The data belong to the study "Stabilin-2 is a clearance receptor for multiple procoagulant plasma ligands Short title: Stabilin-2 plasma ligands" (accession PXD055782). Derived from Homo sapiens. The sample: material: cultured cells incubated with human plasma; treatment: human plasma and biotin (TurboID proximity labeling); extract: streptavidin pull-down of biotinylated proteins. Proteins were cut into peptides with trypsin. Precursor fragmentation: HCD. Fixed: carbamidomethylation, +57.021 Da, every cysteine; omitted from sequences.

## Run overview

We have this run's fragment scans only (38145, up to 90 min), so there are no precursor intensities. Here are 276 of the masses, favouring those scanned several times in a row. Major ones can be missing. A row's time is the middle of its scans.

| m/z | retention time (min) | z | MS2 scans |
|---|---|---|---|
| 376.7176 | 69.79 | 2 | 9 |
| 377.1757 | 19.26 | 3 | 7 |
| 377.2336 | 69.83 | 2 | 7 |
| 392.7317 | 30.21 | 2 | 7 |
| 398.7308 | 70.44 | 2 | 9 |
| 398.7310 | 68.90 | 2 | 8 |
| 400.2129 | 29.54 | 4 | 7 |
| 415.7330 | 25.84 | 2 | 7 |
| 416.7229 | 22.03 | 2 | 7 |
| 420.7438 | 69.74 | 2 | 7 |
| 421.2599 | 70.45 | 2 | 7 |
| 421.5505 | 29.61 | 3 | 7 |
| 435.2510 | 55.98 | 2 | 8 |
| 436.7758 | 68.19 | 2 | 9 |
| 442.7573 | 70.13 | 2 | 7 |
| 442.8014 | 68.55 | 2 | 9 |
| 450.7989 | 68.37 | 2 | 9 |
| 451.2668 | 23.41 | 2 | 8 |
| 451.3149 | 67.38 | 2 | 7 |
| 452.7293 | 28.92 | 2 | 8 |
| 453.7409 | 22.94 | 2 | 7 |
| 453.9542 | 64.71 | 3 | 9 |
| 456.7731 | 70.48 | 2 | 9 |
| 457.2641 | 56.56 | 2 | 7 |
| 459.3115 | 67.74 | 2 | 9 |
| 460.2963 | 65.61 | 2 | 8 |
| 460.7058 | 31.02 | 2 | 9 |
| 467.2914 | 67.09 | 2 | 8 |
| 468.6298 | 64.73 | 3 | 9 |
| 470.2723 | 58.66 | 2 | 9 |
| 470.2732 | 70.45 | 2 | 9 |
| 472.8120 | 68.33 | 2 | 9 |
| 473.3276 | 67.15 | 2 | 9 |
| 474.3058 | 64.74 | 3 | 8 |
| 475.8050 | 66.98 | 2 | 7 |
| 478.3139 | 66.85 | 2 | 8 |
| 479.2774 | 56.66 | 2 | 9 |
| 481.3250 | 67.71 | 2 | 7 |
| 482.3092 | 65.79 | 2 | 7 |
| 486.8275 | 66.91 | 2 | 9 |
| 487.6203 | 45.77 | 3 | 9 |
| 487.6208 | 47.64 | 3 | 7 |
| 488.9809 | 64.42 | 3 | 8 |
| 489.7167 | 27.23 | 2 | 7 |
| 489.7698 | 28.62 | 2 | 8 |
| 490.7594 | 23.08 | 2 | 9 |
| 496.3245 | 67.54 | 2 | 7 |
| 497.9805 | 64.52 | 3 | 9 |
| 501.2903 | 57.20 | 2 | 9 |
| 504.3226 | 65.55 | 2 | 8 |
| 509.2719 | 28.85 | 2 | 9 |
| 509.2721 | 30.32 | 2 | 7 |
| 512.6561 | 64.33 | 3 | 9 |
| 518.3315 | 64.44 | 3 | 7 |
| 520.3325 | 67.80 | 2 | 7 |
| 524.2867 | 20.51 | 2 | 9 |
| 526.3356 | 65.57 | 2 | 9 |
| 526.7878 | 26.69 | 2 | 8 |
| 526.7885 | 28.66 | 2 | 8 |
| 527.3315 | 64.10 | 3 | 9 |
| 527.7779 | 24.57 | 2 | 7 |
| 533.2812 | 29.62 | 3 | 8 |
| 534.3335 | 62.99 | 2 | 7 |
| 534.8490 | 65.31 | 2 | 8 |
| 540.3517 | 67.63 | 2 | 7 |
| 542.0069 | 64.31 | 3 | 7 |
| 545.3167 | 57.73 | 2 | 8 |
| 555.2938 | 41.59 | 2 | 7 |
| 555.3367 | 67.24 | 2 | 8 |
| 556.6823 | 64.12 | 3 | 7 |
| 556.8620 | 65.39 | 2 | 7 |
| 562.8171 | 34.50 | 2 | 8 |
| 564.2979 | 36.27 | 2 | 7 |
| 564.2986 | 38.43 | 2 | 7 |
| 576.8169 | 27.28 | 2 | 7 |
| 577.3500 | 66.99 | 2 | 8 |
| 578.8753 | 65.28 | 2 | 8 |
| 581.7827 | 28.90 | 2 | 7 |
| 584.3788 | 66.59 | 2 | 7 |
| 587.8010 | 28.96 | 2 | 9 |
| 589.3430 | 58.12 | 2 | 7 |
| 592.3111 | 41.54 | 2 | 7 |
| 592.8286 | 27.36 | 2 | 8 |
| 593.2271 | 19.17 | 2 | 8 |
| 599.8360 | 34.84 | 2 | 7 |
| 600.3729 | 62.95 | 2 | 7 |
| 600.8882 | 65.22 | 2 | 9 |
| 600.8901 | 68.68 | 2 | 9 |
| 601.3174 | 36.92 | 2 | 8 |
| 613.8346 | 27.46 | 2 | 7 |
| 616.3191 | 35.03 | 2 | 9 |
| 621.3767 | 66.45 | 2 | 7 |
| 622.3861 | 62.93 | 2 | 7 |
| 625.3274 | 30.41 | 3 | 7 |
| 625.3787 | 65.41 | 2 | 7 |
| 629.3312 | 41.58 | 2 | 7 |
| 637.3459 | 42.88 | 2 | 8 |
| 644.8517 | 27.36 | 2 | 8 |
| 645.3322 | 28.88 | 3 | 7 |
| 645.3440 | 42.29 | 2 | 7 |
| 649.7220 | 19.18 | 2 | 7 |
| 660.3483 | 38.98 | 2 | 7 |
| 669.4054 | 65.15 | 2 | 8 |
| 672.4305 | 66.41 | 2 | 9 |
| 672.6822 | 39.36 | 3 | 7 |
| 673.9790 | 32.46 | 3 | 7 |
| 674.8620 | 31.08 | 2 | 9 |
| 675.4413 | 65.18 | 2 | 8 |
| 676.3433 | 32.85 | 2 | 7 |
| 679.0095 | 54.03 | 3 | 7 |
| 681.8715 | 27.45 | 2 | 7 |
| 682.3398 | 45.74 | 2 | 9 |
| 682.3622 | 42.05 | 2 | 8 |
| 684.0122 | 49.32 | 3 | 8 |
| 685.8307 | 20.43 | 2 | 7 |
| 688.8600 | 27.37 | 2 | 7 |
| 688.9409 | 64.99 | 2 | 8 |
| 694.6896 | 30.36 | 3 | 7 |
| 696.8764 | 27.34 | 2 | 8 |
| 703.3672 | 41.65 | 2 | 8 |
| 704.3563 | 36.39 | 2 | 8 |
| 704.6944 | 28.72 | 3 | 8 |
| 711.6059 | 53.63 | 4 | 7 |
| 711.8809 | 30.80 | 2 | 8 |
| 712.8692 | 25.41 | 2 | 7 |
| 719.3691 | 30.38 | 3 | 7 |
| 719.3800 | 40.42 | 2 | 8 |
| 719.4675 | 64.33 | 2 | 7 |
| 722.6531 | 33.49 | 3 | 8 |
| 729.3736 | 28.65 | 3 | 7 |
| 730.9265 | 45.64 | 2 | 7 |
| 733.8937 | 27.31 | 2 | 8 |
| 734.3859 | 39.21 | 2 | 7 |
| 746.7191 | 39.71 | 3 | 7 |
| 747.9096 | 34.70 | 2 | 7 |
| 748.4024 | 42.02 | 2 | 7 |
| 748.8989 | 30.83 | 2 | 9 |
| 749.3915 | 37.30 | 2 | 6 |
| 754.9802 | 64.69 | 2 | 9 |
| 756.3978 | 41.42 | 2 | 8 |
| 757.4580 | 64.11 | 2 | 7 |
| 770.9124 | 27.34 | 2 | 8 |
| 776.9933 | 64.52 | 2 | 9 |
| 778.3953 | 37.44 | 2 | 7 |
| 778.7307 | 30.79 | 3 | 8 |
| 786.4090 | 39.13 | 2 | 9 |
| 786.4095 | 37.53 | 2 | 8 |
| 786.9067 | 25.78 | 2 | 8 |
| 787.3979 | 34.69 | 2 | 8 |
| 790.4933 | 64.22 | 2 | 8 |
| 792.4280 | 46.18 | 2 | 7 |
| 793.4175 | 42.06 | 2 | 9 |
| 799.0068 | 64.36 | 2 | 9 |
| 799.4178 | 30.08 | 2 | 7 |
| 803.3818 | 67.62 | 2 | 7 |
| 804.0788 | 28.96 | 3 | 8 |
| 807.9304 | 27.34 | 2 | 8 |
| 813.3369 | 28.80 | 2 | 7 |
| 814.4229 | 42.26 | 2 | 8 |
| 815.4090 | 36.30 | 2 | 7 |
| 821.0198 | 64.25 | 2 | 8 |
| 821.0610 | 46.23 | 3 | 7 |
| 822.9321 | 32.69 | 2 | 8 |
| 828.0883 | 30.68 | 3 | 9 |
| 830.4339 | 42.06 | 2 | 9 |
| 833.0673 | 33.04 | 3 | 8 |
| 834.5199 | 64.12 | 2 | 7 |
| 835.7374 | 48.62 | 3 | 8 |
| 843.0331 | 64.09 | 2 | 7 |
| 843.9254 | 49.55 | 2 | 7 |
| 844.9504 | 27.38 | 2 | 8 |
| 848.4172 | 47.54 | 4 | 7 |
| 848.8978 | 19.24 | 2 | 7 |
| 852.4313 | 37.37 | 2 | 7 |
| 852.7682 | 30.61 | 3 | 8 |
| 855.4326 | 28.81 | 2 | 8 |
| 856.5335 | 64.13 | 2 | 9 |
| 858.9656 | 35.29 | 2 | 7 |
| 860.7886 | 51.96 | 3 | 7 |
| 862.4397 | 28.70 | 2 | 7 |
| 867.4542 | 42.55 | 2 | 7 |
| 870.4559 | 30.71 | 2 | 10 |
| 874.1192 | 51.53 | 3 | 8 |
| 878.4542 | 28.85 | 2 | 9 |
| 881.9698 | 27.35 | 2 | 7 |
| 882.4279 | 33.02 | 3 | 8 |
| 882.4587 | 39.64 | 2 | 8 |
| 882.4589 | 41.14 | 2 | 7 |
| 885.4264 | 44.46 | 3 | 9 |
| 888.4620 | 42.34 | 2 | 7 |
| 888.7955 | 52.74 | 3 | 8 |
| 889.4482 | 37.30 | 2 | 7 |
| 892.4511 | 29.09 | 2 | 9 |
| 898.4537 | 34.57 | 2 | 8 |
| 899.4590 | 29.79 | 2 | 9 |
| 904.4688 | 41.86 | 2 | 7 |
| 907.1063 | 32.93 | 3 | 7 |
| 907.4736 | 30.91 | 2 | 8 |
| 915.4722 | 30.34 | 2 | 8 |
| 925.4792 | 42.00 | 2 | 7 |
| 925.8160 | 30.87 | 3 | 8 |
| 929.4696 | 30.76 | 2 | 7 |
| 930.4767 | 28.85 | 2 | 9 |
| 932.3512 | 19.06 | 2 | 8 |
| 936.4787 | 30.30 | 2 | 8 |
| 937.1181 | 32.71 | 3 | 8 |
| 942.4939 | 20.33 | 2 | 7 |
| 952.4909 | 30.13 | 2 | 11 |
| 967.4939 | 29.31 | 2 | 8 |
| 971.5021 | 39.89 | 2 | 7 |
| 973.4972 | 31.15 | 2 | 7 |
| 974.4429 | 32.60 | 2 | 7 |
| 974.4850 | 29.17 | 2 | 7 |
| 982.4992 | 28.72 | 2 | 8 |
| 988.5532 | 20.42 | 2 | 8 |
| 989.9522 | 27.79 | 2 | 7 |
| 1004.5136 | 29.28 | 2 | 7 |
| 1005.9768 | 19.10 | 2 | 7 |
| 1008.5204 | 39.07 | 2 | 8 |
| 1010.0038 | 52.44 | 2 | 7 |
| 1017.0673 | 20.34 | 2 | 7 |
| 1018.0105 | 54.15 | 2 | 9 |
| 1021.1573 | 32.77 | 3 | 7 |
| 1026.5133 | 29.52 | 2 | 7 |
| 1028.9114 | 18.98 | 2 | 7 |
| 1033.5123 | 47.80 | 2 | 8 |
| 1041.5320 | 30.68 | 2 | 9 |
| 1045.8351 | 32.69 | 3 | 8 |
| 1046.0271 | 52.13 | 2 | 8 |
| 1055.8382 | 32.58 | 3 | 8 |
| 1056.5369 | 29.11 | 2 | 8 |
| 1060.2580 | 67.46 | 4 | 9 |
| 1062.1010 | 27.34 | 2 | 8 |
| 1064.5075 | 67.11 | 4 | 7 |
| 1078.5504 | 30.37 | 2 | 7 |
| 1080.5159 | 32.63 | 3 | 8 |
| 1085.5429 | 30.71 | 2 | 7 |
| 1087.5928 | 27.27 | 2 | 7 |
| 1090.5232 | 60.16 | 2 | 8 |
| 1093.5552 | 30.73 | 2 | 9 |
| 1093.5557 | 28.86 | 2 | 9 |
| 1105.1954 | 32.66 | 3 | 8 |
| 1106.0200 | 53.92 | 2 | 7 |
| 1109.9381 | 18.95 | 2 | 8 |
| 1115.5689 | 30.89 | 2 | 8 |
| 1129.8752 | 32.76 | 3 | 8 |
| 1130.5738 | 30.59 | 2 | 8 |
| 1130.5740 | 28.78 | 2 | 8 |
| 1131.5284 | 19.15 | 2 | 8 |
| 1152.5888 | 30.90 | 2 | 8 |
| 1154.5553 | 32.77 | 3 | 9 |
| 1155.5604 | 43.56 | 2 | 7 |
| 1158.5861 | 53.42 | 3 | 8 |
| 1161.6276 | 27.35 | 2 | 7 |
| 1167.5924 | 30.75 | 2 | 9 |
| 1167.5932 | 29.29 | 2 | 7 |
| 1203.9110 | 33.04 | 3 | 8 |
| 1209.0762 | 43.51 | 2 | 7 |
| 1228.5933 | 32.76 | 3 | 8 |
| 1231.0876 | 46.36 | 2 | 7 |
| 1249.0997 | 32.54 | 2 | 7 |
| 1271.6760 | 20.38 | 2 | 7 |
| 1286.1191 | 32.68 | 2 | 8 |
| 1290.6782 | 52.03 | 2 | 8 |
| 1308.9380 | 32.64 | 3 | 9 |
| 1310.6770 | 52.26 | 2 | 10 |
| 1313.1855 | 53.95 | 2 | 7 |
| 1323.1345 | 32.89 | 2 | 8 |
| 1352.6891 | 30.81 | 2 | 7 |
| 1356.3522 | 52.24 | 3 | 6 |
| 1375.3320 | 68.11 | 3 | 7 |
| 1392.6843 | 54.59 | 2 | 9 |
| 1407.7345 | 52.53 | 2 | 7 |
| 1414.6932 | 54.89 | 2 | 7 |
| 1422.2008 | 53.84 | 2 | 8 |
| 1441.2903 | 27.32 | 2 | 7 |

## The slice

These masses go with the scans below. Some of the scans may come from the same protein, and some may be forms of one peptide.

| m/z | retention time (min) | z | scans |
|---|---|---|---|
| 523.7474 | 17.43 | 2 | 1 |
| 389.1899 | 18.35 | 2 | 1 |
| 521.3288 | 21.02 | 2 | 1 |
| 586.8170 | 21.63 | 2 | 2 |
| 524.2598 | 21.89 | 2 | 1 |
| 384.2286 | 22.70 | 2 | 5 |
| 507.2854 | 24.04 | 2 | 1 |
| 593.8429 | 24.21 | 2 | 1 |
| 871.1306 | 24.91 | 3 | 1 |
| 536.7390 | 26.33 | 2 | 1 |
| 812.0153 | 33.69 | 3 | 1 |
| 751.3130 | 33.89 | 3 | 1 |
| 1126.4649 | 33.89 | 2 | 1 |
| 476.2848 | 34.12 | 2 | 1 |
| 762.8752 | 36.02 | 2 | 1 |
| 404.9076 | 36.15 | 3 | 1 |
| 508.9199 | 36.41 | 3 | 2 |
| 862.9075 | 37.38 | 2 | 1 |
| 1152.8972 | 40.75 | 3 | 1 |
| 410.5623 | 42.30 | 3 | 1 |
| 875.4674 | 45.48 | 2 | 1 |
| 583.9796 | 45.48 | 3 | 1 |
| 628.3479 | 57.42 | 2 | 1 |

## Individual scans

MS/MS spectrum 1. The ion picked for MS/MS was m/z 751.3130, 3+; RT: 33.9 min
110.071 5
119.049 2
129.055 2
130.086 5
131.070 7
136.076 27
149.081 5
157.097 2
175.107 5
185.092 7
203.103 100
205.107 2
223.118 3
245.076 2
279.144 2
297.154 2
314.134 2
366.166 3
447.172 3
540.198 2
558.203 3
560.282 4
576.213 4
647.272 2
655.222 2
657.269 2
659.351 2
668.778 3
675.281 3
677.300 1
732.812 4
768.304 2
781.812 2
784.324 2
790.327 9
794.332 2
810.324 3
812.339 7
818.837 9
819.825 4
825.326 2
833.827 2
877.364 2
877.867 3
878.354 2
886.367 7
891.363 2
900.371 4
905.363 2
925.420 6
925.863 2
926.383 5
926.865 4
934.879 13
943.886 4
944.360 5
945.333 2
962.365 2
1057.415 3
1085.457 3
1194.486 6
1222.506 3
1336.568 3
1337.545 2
Leading candidate: TTEDEVHICHNQDGYSYPS
Confidence: firm, 99%
Peak annotations: 366.17 [y3] | 203.10 [b2] | 447.17 [b4] | 576.21 [b5] | 675.28 [b6] | 812.34 [b7] | 925.42 [b8] | 1085.46 [b9] | 1222.51 [b10] | 1336.57 [b11] | 668.78 [b11 2+] | 732.81 [b12 2+] | 790.33 [b13 2+] | 818.84 [b14 2+] | 900.37 [b15 2+] | 943.89 [b16 2+] | 185.09 [b2-H2O] | 314.13 [b3-H2O] | 558.20 [b5-H2O] | 657.27 [b6-H2O] | 794.33 [b7-H2O] | 781.81 [b13-NH3 2+] | 810.32 [b14-NH3 2+] | 891.36 [b15-H2O 2+] | 934.88 [b16-H2O 2+] | 175.11 [a2] | 245.08 [int ED] | 540.20 [int CHNQ] | 110.07 [immonium H] | 136.08 [immonium Y]

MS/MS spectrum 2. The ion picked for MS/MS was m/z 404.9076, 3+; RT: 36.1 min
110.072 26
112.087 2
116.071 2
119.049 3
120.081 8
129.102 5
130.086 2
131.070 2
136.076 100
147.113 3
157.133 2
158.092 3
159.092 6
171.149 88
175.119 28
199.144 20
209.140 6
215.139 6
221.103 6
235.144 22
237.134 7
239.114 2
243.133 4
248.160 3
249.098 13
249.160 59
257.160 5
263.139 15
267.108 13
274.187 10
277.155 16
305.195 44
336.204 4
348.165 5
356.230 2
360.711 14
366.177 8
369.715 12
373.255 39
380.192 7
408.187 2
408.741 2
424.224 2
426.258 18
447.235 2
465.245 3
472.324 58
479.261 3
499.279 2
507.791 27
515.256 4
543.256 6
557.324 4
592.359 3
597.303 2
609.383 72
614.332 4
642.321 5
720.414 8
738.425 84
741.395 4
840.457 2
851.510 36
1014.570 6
Leading candidate: VVYLEHVVVR
Confidence: firm, 99%
Peak annotations: 175.12 [y1] | 274.19 [y2] | 373.26 [y3] | 472.32 [y4] | 609.38 [y5] | 305.20 [y5 2+] | 738.43 [y6] | 369.72 [y6 2+] | 851.51 [y7] | 426.26 [y7 2+] | 1014.57 [y8] | 507.79 [y8 2+] | 557.32 [y9 2+] | 199.14 [b2] | 741.40 [b6] | 840.46 [b7] | 158.09 [y1-NH3] | 257.16 [y2-NH3] | 356.23 [y3-NH3] | 592.36 [y5-NH3] | 720.41 [y6-H2O] | 360.71 [y6-H2O 2+] | 499.28 [y8-NH3 2+] | 171.15 [a2] | 209.14 [int HV-CO] | 215.14 [int LE-CO] | 235.14 [int VY-CO] | 237.13 [int HV] | 239.11 [int EH-CO] | 243.13 [int LE] | 249.10 [int EH-H2O] | 249.16 [int YL-CO] | 263.14 [int VY] | 267.11 [int EH] | 277.16 [int YL] | 336.20 [int HVV] | 348.17 [int EHV-H2O] | 366.18 [int EHV] | 380.19 [int LEH] | 465.25 [int EHVV] | 479.26 [int LEHV] | 543.26 [int YLEH] | 110.07 [immonium H] | 112.09 [immonium R-NH3] | 136.08 [immonium Y]

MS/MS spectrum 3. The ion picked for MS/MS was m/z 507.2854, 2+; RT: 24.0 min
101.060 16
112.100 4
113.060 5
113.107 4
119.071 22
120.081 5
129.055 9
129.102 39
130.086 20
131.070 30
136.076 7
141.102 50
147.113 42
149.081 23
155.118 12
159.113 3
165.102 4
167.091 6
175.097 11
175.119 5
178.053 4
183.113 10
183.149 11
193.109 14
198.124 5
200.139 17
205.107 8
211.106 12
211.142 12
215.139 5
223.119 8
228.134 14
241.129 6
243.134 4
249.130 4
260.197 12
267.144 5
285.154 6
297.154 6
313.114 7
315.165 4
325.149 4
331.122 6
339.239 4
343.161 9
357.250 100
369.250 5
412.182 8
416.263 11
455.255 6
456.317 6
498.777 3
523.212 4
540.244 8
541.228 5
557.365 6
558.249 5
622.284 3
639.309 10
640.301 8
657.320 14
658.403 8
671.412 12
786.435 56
Leading candidate: INSAPSSPIK
Confidence: firm, 98%
Peak annotations: 147.11 [y1] | 260.20 [y2] | 357.25 [y3] | 786.44 [y8] | 228.13 [b2] | 315.17 [b3] | 657.32 [b7] | 129.10 [y1-H2O] | 130.09 [y1-NH3] | 339.24 [y3-H2O] | 211.11 [b2-NH3] | 297.15 [b3-H2O] | 639.31 [b7-H2O] | 200.14 [a2] | 498.78 [p-NH3 2+] | 183.15 [int PI-CO] | 211.14 [int PI] | 343.16 [int SAPS]

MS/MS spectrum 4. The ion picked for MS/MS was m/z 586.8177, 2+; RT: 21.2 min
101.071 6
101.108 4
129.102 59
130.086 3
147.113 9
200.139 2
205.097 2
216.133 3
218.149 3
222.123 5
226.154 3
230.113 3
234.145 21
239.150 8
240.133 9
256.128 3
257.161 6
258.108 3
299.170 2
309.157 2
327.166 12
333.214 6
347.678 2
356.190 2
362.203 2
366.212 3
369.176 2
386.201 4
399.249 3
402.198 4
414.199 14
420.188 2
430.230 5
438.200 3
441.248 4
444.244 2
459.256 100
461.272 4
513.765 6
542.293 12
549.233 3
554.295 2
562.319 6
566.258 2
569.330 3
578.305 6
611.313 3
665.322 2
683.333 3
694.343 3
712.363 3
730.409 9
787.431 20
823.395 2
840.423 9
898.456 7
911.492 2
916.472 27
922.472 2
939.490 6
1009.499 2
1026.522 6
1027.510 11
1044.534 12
Leading candidate: KQEGPATQVSK
Confidence: firm, 99%
Peak annotations: 147.11 [y1] | 234.15 [y2] | 333.21 [y3] | 461.27 [y4] | 562.32 [y5] | 730.41 [y7] | 787.43 [y8] | 916.47 [y9] | 1044.53 [y10] | 257.16 [b2] | 386.20 [b3] | 611.31 [b6] | 712.36 [b7] | 840.42 [b8] | 939.49 [b9] | 1026.52 [b10] | 513.77 [b10 2+] | 129.10 [y1-H2O] | 130.09 [y1-NH3] | 216.13 [y2-H2O] | 444.24 [y4-NH3] | 898.46 [y9-H2O] | 1027.51 [y10-NH3] | 239.15 [b2-H2O] | 240.13 [b2-NH3] | 369.18 [b3-NH3] | 347.68 [b7-H2O 2+] | 823.40 [b8-NH3] | 1009.50 [b10-NH3] | 101.11 [a1] | 911.49 [a9] | 578.31 [p-NH3 2+] | 230.11 [int TQ] | 258.11 [int QE] | 327.17 [int GPAT] | 101.07 [immonium Q]

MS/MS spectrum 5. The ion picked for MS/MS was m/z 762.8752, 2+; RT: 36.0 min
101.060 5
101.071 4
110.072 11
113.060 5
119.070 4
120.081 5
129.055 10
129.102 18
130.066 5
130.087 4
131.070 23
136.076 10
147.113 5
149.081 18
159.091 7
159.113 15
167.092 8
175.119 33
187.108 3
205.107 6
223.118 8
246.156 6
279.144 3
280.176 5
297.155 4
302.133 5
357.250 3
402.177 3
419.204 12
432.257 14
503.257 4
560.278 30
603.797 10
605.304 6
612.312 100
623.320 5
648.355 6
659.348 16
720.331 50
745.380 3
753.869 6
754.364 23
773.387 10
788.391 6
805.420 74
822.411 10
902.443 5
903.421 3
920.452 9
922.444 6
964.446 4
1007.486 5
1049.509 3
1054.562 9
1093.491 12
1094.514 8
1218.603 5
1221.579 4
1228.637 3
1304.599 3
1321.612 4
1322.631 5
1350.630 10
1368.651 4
Leading candidate: SVDFRDPFEKER
Confidence: firm, 99%
Peak annotations: 175.12 [y1] | 432.26 [y3] | 805.42 [y6] | 920.45 [y7] | 612.31 [y9 2+] | 187.11 [b2] | 302.13 [b3] | 605.30 [b5] | 720.33 [b6] | 964.45 [b8] | 1093.49 [b9] | 1221.58 [b10] | 1350.63 [b11] | 788.39 [y6-NH3] | 902.44 [y7-H2O] | 903.42 [y7-NH3] | 603.80 [y9-NH3 2+] | 1321.61 [y10-NH3] | 159.11 [a2] | 1322.63 [a11] | 753.87 [p-H2O 2+] | 754.36 [p-NH3 2+] | 419.20 [int DFR] | 120.08 [immonium F]

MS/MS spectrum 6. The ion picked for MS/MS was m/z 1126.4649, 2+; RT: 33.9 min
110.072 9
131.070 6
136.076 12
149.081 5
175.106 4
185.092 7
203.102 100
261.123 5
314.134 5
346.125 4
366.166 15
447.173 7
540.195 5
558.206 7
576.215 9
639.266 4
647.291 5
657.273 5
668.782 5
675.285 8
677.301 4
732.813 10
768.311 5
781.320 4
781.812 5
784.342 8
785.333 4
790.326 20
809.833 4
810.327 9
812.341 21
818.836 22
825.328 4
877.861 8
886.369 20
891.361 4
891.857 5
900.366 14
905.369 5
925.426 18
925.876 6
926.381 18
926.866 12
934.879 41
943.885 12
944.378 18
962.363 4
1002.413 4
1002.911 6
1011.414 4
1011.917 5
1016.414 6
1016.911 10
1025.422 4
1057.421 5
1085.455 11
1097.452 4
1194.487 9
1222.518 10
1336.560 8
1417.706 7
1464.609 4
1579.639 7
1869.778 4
The same neutral mass as scan 1, in a different charge state and at about the same time. Shared peaks include that scan's b11, b11 2+, b12 2+, b13 2+, b14 2+, b15 2+, b16 2+ and y3.
Leading candidate: TTEDEVHICHNQDGYSYPS
Confidence: firm, 99%
Peak annotations: 366.17 [y3] | 203.10 [b2] | 447.17 [b4] | 576.22 [b5] | 675.29 [b6] | 812.34 [b7] | 925.43 [b8] | 1085.46 [b9] | 1222.52 [b10] | 1336.56 [b11] | 668.78 [b11 2+] | 1464.61 [b12] | 732.81 [b12 2+] | 1579.64 [b13] | 790.33 [b13 2+] | 818.84 [b14 2+] | 900.37 [b15 2+] | 943.89 [b16 2+] | 1025.42 [b17 2+] | 185.09 [b2-H2O] | 314.13 [b3-H2O] | 558.21 [b5-H2O] | 657.27 [b6-H2O] | 781.32 [b13-H2O 2+] | 781.81 [b13-NH3 2+] | 809.83 [b14-H2O 2+] | 810.33 [b14-NH3 2+] | 891.36 [b15-H2O 2+] | 891.86 [b15-NH3 2+] | 934.88 [b16-H2O 2+] | 1016.41 [b17-H2O 2+] | 1016.91 [b17-NH3 2+] | 175.11 [a2] | 647.29 [a6] | 784.34 [a7] | 261.12 [int YP] | 346.13 [int TED] | 540.20 [int CHNQ] | 110.07 [immonium H] | 136.08 [immonium Y]

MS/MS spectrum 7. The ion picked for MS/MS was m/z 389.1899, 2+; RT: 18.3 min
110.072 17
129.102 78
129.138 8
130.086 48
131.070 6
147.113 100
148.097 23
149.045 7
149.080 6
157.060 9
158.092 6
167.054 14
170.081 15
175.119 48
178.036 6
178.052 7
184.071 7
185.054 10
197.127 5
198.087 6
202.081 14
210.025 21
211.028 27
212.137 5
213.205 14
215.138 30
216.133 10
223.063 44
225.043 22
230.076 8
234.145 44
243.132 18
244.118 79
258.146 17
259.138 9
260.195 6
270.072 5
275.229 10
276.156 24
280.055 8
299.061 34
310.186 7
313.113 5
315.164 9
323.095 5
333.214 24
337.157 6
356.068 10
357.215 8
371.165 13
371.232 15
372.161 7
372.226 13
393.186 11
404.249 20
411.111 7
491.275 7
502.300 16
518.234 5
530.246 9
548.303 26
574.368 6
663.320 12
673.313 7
Leading candidate: NDGSAVSK
Confidence: firm, 99%
Peak annotations: 147.11 [y1] | 234.15 [y2] | 333.21 [y3] | 404.25 [y4] | 491.28 [y5] | 548.30 [y6] | 663.32 [y7] | 230.08 [b2] | 129.10 [y1-H2O] | 130.09 [y1-NH3] | 216.13 [y2-H2O] | 270.07 [b3-NH3] | 202.08 [a2] | 258.15 [int SAV] | 315.16 [int GSAV]

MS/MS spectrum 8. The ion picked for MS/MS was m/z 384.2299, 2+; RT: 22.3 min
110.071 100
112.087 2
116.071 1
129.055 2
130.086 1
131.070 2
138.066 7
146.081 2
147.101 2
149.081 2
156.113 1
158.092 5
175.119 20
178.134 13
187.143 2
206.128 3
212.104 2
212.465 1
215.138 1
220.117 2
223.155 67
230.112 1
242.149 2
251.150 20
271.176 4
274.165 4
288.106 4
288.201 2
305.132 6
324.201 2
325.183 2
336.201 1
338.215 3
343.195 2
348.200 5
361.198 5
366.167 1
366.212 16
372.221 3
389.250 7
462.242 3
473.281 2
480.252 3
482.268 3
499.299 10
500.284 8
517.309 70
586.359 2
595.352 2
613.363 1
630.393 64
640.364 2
Leading candidate: HVVSGLR
Confidence: good, 85%
Peak annotations: 175.12 [y1] | 288.20 [y2] | 630.39 [y6] | 336.20 [b3] | 480.25 [b5] | 158.09 [y1-NH3] | 271.18 [y2-NH3] | 613.36 [y6-NH3] | 462.24 [b5-H2O] | 343.20 [int VVSG] | 110.07 [immonium H] | 112.09 [immonium R-NH3]

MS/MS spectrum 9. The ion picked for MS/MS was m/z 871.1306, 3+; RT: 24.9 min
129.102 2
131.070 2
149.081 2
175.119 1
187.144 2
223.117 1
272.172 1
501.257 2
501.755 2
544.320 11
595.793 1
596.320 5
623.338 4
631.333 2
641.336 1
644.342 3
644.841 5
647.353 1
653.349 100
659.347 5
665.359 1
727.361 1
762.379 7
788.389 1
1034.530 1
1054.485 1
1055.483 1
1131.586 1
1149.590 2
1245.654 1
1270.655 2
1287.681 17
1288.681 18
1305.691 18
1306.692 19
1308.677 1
Leading candidate: unidentified

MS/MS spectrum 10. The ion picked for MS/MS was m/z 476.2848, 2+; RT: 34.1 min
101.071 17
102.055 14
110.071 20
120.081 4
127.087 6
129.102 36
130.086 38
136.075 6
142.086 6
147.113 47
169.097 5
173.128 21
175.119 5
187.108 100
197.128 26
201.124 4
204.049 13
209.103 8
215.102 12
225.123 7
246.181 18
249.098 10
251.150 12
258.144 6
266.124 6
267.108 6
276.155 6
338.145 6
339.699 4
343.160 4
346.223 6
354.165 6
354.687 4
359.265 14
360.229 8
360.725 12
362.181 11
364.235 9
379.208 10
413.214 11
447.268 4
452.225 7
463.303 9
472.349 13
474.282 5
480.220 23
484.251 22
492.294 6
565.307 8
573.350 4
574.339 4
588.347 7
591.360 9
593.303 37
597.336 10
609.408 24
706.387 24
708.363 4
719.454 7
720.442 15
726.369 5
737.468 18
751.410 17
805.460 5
Leading candidate: DVQHLLVK
Confidence: firm, 99%
Peak annotations: 147.11 [y1] | 246.18 [y2] | 359.27 [y3] | 472.35 [y4] | 609.41 [y5] | 737.47 [y6] | 215.10 [b2] | 343.16 [b3] | 480.22 [b4] | 593.30 [b5] | 706.39 [b6] | 805.46 [b7] | 129.10 [y1-H2O] | 130.09 [y1-NH3] | 720.44 [y6-NH3] | 360.73 [y6-NH3 2+] | 187.11 [a2] | 452.23 [a4] | 565.31 [a5] | 251.15 [int HL] | 266.12 [int QH] | 364.24 [int HLL] | 379.21 [int QHL] | 463.30 [int HLLV] | 492.29 [int QHLL] | 101.07 [immonium Q] | 110.07 [immonium H]

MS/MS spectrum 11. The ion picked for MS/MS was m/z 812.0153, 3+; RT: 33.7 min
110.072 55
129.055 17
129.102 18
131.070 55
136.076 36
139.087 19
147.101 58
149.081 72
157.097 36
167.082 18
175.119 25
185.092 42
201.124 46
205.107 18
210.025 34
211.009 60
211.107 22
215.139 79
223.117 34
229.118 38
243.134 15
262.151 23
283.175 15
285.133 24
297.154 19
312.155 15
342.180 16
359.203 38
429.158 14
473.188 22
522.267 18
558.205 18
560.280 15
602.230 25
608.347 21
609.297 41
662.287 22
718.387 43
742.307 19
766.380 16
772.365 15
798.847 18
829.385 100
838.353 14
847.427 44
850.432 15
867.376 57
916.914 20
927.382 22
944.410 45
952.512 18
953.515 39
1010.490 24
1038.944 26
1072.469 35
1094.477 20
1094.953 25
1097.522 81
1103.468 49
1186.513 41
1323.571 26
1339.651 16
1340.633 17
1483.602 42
Leading candidate: [+26.0157]-TTEDEVHICHNQDGYSYPSR
Confidence: good, 85%
Peak annotations: 175.12 [y1] | 262.15 [y2] | 359.20 [y3] | 522.27 [y4] | 609.30 [y5] | 772.37 [y6] | 829.39 [y7] | 944.41 [y8] | 1072.47 [y9] | 1186.51 [y10] | 1323.57 [y11] | 662.29 [y11 2+] | 1483.60 [y12] | 742.31 [y12 2+] | 798.85 [y13 2+] | 867.38 [y14 2+] | 916.91 [y15 2+] | 1038.94 [y17 2+] | 1103.47 [y18 2+] | 229.12 [b2] | 473.19 [b4] | 602.23 [b5] | 838.35 [b7] | 342.18 [y3-NH3] | 927.38 [y8-NH3] | 1094.95 [y18-NH3 2+] | 211.11 [b2-H2O] | 201.12 [a2] | 157.10 [int PS-CO] | 167.08 [int PS-H2O] | 185.09 [int PS] | 110.07 [immonium H] | 136.08 [immonium Y]

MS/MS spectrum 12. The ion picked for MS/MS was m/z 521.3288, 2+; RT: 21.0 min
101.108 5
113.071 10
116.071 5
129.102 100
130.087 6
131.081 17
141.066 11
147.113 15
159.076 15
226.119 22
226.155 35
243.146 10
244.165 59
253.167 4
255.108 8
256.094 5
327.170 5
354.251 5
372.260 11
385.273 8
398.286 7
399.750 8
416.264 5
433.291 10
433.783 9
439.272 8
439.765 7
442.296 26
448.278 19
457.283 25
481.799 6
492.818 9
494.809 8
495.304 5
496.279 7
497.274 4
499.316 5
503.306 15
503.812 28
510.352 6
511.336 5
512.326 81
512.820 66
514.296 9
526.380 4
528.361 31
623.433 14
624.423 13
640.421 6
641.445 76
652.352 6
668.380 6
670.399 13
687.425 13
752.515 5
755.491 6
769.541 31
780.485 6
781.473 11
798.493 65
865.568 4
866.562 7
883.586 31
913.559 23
Leading candidate: GTNKLRKPK
Confidence: firm, 99%
Peak annotations: 147.11 [y1] | 244.17 [y2] | 372.26 [y3] | 528.36 [y4] | 641.45 [y5] | 769.54 [y6] | 385.27 [y6 2+] | 883.59 [y7] | 442.30 [y7 2+] | 492.82 [y8 2+] | 159.08 [b2] | 514.30 [b5] | 670.40 [b6] | 798.49 [b7] | 399.75 [b7 2+] | 448.28 [b8 2+] | 129.10 [y1-H2O] | 130.09 [y1-NH3] | 226.16 [y2-H2O] | 354.25 [y3-H2O] | 510.35 [y4-H2O] | 511.34 [y4-NH3] | 624.42 [y5-NH3] | 752.52 [y6-NH3] | 866.56 [y7-NH3] | 433.78 [y7-NH3 2+] | 141.07 [b2-H2O] | 255.11 [b3-H2O] | 256.09 [b3-NH3] | 497.27 [b5-NH3] | 780.49 [b7-H2O] | 781.47 [b7-NH3] | 439.27 [b8-H2O 2+] | 439.77 [b8-NH3 2+] | 131.08 [a2] | 512.33 [p-H2O 2+] | 512.82 [p-NH3 2+] | 243.15 [int NK] | 398.29 [int KLR] | 526.38 [int KLRK] | 101.11 [immonium K]

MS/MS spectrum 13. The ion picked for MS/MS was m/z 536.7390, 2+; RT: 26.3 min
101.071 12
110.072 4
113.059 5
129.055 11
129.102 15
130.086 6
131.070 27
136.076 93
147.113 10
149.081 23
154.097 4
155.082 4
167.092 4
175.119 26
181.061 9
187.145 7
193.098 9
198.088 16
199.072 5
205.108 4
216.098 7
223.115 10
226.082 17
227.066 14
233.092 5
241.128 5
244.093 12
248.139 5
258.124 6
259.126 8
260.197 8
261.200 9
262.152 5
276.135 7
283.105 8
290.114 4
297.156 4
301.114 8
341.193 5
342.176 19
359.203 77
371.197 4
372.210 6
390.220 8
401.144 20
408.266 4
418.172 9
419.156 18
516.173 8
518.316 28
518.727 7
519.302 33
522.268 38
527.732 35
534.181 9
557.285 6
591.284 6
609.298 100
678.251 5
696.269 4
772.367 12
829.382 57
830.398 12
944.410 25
Against scan 11, this peptide measures about 1361.56 Da lighter. The peaks in common include scan 11's y1, y2, y3, y4, y5, y6, y7 and y8.
Leading candidate: QDGYSYPSR
Confidence: firm, 99%
Peak annotations: 175.12 [y1] | 262.15 [y2] | 359.20 [y3] | 522.27 [y4] | 609.30 [y5] | 772.37 [y6] | 829.38 [y7] | 944.41 [y8] | 244.09 [b2] | 301.11 [b3] | 341.19 [y3-H2O] | 342.18 [y3-NH3] | 591.28 [y5-H2O] | 226.08 [b2-H2O] | 227.07 [b2-NH3] | 283.11 [b3-H2O] | 534.18 [b5-NH3] | 696.27 [b6-H2O] | 101.07 [a1] | 216.10 [a2] | 527.73 [p-H2O 2+] | 136.08 [immonium Y]

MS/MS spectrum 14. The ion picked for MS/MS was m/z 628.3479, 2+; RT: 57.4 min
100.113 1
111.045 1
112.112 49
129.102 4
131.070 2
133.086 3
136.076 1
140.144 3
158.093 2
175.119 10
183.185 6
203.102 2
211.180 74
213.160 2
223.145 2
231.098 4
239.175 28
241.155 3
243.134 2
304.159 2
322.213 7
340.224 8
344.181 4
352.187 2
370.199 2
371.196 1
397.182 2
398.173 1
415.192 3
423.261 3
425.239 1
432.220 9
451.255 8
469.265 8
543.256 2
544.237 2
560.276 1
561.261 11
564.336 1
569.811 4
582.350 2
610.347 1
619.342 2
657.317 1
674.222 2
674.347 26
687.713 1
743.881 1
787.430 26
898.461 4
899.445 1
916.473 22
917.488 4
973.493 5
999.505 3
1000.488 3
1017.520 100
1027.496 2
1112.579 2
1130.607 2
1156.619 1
Leading candidate: [+26.0157]-VLTELLEQER
Confidence: fair, 80%
Peak annotations: 175.12 [y1] | 304.16 [y2] | 432.22 [y3] | 561.26 [y4] | 674.35 [y5] | 787.43 [y6] | 916.47 [y7] | 1017.52 [y8] | 1130.61 [y9] | 239.18 [b2] | 340.22 [b3] | 469.27 [b4] | 582.35 [b5] | 158.09 [y1-NH3] | 415.19 [y3-NH3] | 543.26 [y4-H2O] | 544.24 [y4-NH3] | 657.32 [y5-NH3] | 898.46 [y7-H2O] | 899.45 [y7-NH3] | 999.51 [y8-H2O] | 1000.49 [y8-NH3] | 322.21 [b3-H2O] | 451.26 [b4-H2O] | 564.34 [b5-H2O] | 211.18 [a2] | 619.34 [p-H2O 2+] | 203.10 [int TE-CO] | 231.10 [int TE] | 243.13 [int EL] | 344.18 [int LTE]

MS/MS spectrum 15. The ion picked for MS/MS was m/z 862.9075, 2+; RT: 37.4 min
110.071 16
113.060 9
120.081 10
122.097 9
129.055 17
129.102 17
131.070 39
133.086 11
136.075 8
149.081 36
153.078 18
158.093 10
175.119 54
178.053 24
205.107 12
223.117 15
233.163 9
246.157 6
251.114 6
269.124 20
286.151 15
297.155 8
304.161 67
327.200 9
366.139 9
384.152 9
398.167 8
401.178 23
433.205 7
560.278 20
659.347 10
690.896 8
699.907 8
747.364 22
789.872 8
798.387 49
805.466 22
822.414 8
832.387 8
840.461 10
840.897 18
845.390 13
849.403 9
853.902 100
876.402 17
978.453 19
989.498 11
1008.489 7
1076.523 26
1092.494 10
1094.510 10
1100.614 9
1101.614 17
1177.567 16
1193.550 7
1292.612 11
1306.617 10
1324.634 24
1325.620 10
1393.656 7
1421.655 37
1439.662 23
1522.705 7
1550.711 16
Leading candidate: ERDFTSLENTVEER
Confidence: firm, 99%
Peak annotations: 175.12 [y1] | 304.16 [y2] | 433.21 [y3] | 747.36 [y6] | 876.40 [y7] | 989.50 [y8] | 1076.52 [y9] | 1177.57 [y10] | 1324.63 [y11] | 1439.66 [y12] | 798.39 [y13 2+] | 286.15 [b2] | 401.18 [b3] | 849.40 [b7] | 978.45 [b8] | 1092.49 [b9] | 1193.55 [b10] | 1292.61 [b11] | 1421.66 [b12] | 158.09 [y1-NH3] | 1306.62 [y11-H2O] | 789.87 [y13-NH3 2+] | 269.12 [b2-NH3] | 384.15 [b3-NH3] | 832.39 [b7-NH3] | 1393.66 [a12] | 853.90 [p-H2O 2+] | 120.08 [immonium F]

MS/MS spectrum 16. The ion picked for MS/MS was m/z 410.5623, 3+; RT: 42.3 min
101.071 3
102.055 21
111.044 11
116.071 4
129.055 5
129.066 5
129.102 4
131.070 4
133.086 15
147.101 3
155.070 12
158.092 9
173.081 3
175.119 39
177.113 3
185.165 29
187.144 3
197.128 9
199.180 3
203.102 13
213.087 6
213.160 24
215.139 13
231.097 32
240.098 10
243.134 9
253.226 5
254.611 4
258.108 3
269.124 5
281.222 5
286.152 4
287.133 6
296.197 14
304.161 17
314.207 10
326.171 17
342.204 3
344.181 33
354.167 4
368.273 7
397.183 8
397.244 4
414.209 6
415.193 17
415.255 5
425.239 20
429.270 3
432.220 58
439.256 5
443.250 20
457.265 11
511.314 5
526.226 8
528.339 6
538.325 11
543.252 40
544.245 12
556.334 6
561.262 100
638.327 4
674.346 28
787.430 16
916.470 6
Leading candidate: VLTELLEQER
Confidence: firm, 99%
Peak annotations: 175.12 [y1] | 304.16 [y2] | 432.22 [y3] | 561.26 [y4] | 674.35 [y5] | 787.43 [y6] | 916.47 [y7] | 213.16 [b2] | 314.21 [b3] | 443.25 [b4] | 556.33 [b5] | 158.09 [y1-NH3] | 286.15 [y2-H2O] | 287.13 [y2-NH3] | 414.21 [y3-H2O] | 415.19 [y3-NH3] | 543.25 [y4-H2O] | 296.20 [b3-H2O] | 425.24 [b4-H2O] | 538.33 [b5-H2O] | 185.17 [a2] | 415.26 [a4] | 528.34 [a5] | 187.14 [int LT-CO] | 197.13 [int LT-H2O] | 203.10 [int TE-CO] | 213.09 [int TE-H2O] | 215.14 [int LT] | 231.10 [int TE] | 240.10 [int EQ-H2O] | 243.13 [int EL] | 258.11 [int EQ] | 326.17 [int LTE-H2O] | 344.18 [int LTE] | 457.27 [int LTEL] | 101.07 [immonium Q] | 102.06 [immonium E]

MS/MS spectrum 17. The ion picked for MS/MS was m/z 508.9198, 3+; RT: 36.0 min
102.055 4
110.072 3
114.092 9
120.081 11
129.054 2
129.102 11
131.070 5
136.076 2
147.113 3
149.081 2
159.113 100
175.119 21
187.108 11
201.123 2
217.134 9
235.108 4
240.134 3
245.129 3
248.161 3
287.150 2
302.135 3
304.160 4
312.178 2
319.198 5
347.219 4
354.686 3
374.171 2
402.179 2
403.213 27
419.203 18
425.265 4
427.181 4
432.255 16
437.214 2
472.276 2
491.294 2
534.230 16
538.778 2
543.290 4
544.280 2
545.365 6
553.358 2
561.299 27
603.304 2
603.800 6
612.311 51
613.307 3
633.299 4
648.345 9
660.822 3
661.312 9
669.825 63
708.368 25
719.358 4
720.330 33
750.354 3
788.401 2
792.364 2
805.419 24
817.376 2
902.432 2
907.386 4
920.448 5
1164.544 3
The same neutral mass as scan 5, in a different charge state and at about the same time. Shared peaks include scan 5's b2, b3, b6, y1, y3, y6, y7 and y9 2+.
Leading candidate: SVDFRDPFEKER
Confidence: firm, 99%
Peak annotations: 175.12 [y1] | 304.16 [y2] | 432.26 [y3] | 561.30 [y4] | 708.37 [y5] | 354.69 [y5 2+] | 805.42 [y6] | 403.21 [y6 2+] | 920.45 [y7] | 538.78 [y8 2+] | 612.31 [y9 2+] | 669.83 [y10 2+] | 719.36 [y11 2+] | 187.11 [b2] | 302.14 [b3] | 720.33 [b6] | 817.38 [b7] | 543.29 [y4-H2O] | 788.40 [y6-NH3] | 902.43 [y7-H2O] | 603.30 [y9-H2O 2+] | 603.80 [y9-NH3 2+] | 660.82 [y10-H2O 2+] | 661.31 [y10-NH3 2+] | 159.11 [a2] | 217.13 [int PF-CO] | 245.13 [int PF] | 374.17 [int PFE] | 419.20 [int DFR] | 534.23 [int DFRD] | 102.06 [immonium E] | 120.08 [immonium F]

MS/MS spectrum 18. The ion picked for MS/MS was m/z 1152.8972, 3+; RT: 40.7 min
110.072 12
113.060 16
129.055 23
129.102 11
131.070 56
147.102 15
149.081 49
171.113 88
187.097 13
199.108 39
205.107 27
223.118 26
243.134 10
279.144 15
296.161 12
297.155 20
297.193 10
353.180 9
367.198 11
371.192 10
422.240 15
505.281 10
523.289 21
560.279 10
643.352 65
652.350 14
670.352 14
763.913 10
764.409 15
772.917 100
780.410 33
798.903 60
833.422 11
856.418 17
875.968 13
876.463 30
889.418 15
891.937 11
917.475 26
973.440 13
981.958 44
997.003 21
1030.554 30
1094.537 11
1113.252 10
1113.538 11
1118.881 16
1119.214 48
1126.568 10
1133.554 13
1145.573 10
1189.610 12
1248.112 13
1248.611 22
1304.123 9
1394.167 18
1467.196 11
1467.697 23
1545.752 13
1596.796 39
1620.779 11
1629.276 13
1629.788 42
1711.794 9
Leading candidate: no reliable match

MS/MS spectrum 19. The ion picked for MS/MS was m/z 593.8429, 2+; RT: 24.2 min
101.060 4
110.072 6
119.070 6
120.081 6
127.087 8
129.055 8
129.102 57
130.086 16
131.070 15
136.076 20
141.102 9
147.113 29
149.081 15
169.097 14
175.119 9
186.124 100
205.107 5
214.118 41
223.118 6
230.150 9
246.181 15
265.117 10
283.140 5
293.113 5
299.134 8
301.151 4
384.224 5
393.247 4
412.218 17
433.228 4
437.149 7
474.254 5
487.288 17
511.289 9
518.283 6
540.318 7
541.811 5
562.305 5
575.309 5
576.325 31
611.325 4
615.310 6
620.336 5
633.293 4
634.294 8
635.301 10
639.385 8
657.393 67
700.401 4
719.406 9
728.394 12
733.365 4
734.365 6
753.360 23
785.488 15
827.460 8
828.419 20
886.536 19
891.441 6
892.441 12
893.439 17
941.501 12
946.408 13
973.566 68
Leading candidate: NVSTKPSNIVK
Confidence: firm, 99%
Peak annotations: 147.11 [y1] | 246.18 [y2] | 657.39 [y6] | 785.49 [y7] | 393.25 [y7 2+] | 886.54 [y8] | 973.57 [y9] | 487.29 [y9 2+] | 214.12 [b2] | 301.15 [b3] | 828.42 [b8] | 941.50 [b9] | 129.10 [y1-H2O] | 130.09 [y1-NH3] | 639.39 [y6-H2O] | 283.14 [b3-H2O] | 186.12 [a2] | 230.15 [int TK] | 299.13 [int PSN] | 412.22 [int PSNI] | 511.29 [int PSNIV]

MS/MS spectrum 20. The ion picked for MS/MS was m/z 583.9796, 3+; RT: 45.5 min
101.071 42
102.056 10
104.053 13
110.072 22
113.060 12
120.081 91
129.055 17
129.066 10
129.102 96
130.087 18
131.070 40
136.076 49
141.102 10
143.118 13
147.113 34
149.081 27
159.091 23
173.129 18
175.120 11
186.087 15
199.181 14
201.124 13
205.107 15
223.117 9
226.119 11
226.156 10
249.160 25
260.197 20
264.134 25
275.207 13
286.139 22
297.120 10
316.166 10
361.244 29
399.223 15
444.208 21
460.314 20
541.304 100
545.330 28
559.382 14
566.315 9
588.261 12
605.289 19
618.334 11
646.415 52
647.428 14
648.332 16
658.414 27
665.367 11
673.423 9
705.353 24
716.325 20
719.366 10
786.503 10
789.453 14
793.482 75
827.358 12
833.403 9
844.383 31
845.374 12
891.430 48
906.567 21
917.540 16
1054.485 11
Leading candidate: DKAESGQQLFSVVTLK
Confidence: good, 90%
Peak annotations: 147.11 [y1] | 260.20 [y2] | 361.24 [y3] | 460.31 [y4] | 559.38 [y5] | 646.42 [y6] | 793.48 [y7] | 906.57 [y8] | 444.21 [b4] | 588.26 [b6] | 716.33 [b7] | 844.38 [b8] | 129.10 [y1-H2O] | 130.09 [y1-NH3] | 226.12 [b2-H2O] | 149.08 [b3-H2O 2+] | 827.36 [b8-NH3] | 101.07 [immonium Q] | 102.06 [immonium E] | 120.08 [immonium F]

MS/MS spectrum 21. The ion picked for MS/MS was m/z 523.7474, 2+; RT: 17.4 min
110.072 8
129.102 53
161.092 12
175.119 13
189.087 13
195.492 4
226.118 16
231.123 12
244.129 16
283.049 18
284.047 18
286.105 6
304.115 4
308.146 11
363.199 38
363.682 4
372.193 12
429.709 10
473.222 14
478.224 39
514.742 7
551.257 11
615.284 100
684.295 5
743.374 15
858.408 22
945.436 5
Leading candidate: TSDKHDSTR
Confidence: firm, 99%
Peak annotations: 175.12 [y1] | 363.20 [y3] | 478.22 [y4] | 615.28 [y5] | 308.15 [y5 2+] | 743.37 [y6] | 372.19 [y6 2+] | 858.41 [y7] | 429.71 [y7 2+] | 945.44 [y8] | 473.22 [y8 2+] | 189.09 [b2] | 304.12 [b3] | 684.30 [b6] | 363.68 [y6-NH3 2+] | 286.11 [b3-H2O] | 551.26 [b5-H2O] | 161.09 [a2] | 514.74 [p-H2O 2+] | 244.13 [int DK] | 110.07 [immonium H]

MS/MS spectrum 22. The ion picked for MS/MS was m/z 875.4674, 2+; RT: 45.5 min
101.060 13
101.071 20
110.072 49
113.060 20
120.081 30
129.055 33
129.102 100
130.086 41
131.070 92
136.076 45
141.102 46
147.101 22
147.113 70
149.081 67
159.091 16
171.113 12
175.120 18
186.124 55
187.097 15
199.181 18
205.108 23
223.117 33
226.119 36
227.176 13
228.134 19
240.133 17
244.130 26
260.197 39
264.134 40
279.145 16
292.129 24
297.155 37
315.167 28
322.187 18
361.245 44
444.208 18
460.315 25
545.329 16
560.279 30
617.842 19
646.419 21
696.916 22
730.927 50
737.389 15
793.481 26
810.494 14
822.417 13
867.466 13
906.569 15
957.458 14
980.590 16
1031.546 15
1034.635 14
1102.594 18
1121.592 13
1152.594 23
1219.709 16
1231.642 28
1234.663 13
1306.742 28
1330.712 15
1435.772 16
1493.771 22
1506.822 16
Same neutral mass as scan 20, at another charge and at about the same time. The peaks in common include that scan's b4, y1, y2, y3, y4, y6, y7 and y8.
Leading candidate: DKAESGQQLFSVVTLK
Confidence: good, 90%
Peak annotations: 147.11 [y1] | 260.20 [y2] | 361.25 [y3] | 460.32 [y4] | 646.42 [y6] | 793.48 [y7] | 906.57 [y8] | 1034.64 [y9] | 1219.71 [y11] | 1306.74 [y12] | 1435.77 [y13] | 1506.82 [y14] | 244.13 [b2] | 315.17 [b3] | 444.21 [b4] | 957.46 [b9] | 129.10 [y1-H2O] | 130.09 [y1-NH3] | 226.12 [b2-H2O] | 297.16 [b3-H2O] | 101.07 [immonium Q] | 120.08 [immonium F]

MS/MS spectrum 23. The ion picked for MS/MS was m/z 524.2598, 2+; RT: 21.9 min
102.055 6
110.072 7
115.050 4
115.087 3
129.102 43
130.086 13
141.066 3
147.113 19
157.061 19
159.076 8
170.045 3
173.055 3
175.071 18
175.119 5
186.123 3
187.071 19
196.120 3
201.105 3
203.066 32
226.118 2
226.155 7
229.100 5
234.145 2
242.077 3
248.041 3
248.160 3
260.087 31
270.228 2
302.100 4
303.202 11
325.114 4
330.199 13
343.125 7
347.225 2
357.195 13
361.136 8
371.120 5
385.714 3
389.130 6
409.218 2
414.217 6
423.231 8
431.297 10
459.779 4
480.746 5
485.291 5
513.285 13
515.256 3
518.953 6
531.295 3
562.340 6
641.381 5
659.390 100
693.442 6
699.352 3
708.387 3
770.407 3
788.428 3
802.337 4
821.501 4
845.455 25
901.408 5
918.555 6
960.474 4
Leading candidate: SDGEPMKGVK
Confidence: firm, 99%
Peak annotations: 147.11 [y1] | 303.20 [y3] | 431.30 [y4] | 562.34 [y5] | 659.39 [y6] | 330.20 [y6 2+] | 788.43 [y7] | 845.46 [y8] | 423.23 [y8 2+] | 960.47 [y9] | 480.75 [y9 2+] | 203.07 [b2] | 260.09 [b3] | 389.13 [b4] | 802.34 [b8] | 901.41 [b9] | 129.10 [y1-H2O] | 130.09 [y1-NH3] | 385.71 [y7-H2O 2+] | 242.08 [b3-H2O] | 371.12 [b4-H2O] | 175.07 [a2] | 361.14 [a4] | 515.26 [p-H2O 2+] | 159.08 [int GE-CO] | 173.06 [int DG] | 186.12 [int KG] | 187.07 [int GE] | 201.11 [int PM-CO] | 229.10 [int PM] | 302.10 [int DGE] | 357.20 [int PMK] | 414.22 [int PMKG] | 513.29 [int PMKGV] | 102.06 [immonium E]

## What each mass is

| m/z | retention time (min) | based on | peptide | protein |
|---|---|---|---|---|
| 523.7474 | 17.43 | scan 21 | TSDKHDSTR | RBBP6 |
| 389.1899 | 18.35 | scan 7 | NDGSAVSK | RBBP6 |
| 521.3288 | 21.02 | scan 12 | GTNKLRKPK | TCOF1 |
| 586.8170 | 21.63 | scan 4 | KQEGPATQVSK | TCOF1 |
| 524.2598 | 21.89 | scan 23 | SDGEPMKGVK | NOMO1 (or a close relative) |
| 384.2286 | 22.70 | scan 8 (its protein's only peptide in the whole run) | HVVSGLR | TTN (rests on one peptide) |
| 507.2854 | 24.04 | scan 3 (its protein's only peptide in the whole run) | INSAPSSPIK | E2F8 (rests on one peptide) |
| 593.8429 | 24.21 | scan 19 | NVSTKPSNIVK | RBBP6 |
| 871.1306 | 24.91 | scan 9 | unassigned | - |
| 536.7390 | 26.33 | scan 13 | QDGYSYPSR | LDLR |
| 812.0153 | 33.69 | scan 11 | [+26.0157]-TTEDEVHICHNQDGYSYPSR | LDLR |
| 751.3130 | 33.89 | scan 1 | TTEDEVHICHNQDGYSYPS | LDLR |
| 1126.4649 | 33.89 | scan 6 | TTEDEVHICHNQDGYSYPS | LDLR |
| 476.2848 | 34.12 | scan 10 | DVQHLLVK | PCSK6 |
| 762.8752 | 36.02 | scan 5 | SVDFRDPFEKER | RBBP6 |
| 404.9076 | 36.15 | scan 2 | VVYLEHVVVR | PCSK6 |
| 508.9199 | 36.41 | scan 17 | SVDFRDPFEKER | RBBP6 |
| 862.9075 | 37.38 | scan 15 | ERDFTSLENTVEER | CKAP4 |
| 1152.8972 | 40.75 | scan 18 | unassigned | - |
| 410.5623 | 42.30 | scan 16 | VLTELLEQER | TCOF1 |
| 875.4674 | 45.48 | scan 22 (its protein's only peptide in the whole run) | DKAESGQQLFSVVTLK | FAT3 (rests on one peptide) |
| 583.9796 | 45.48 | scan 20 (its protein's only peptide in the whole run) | DKAESGQQLFSVVTLK | FAT3 (rests on one peptide) |
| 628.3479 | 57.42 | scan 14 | [+26.0157]-VLTELLEQER (uncertain) | TCOF1, if the peptide is right |

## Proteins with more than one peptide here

- Scans 1, 6, 11 and 13: 3 peptides of Low-density lipoprotein receptor (LDLR, P01130). These scans cover residues 831-850 of its 860 residues.
- Scans 2 and 10: 2 peptides of Proprotein convertase subtilisin/kexin type 6 (PCSK6, P29122). These scans cover residues 444-451 and 536-545 of its 969 residues.
- Scans 4, 12 and 16: 3 peptides of Treacle protein (TCOF1, Q13428). These scans cover residues 1054-1064, 1121-1129 and 1318-1327 of its 1488 residues. Scan 14 may belong here too.
- Scans 5, 7, 17, 19 and 21: 4 peptides of E3 ubiquitin-protein ligase RBBP6 (RBBP6, Q7Z6E9). These scans cover residues 815-826, 1023-1030, 1351-1361 and 1452-1460 of its 1792 residues.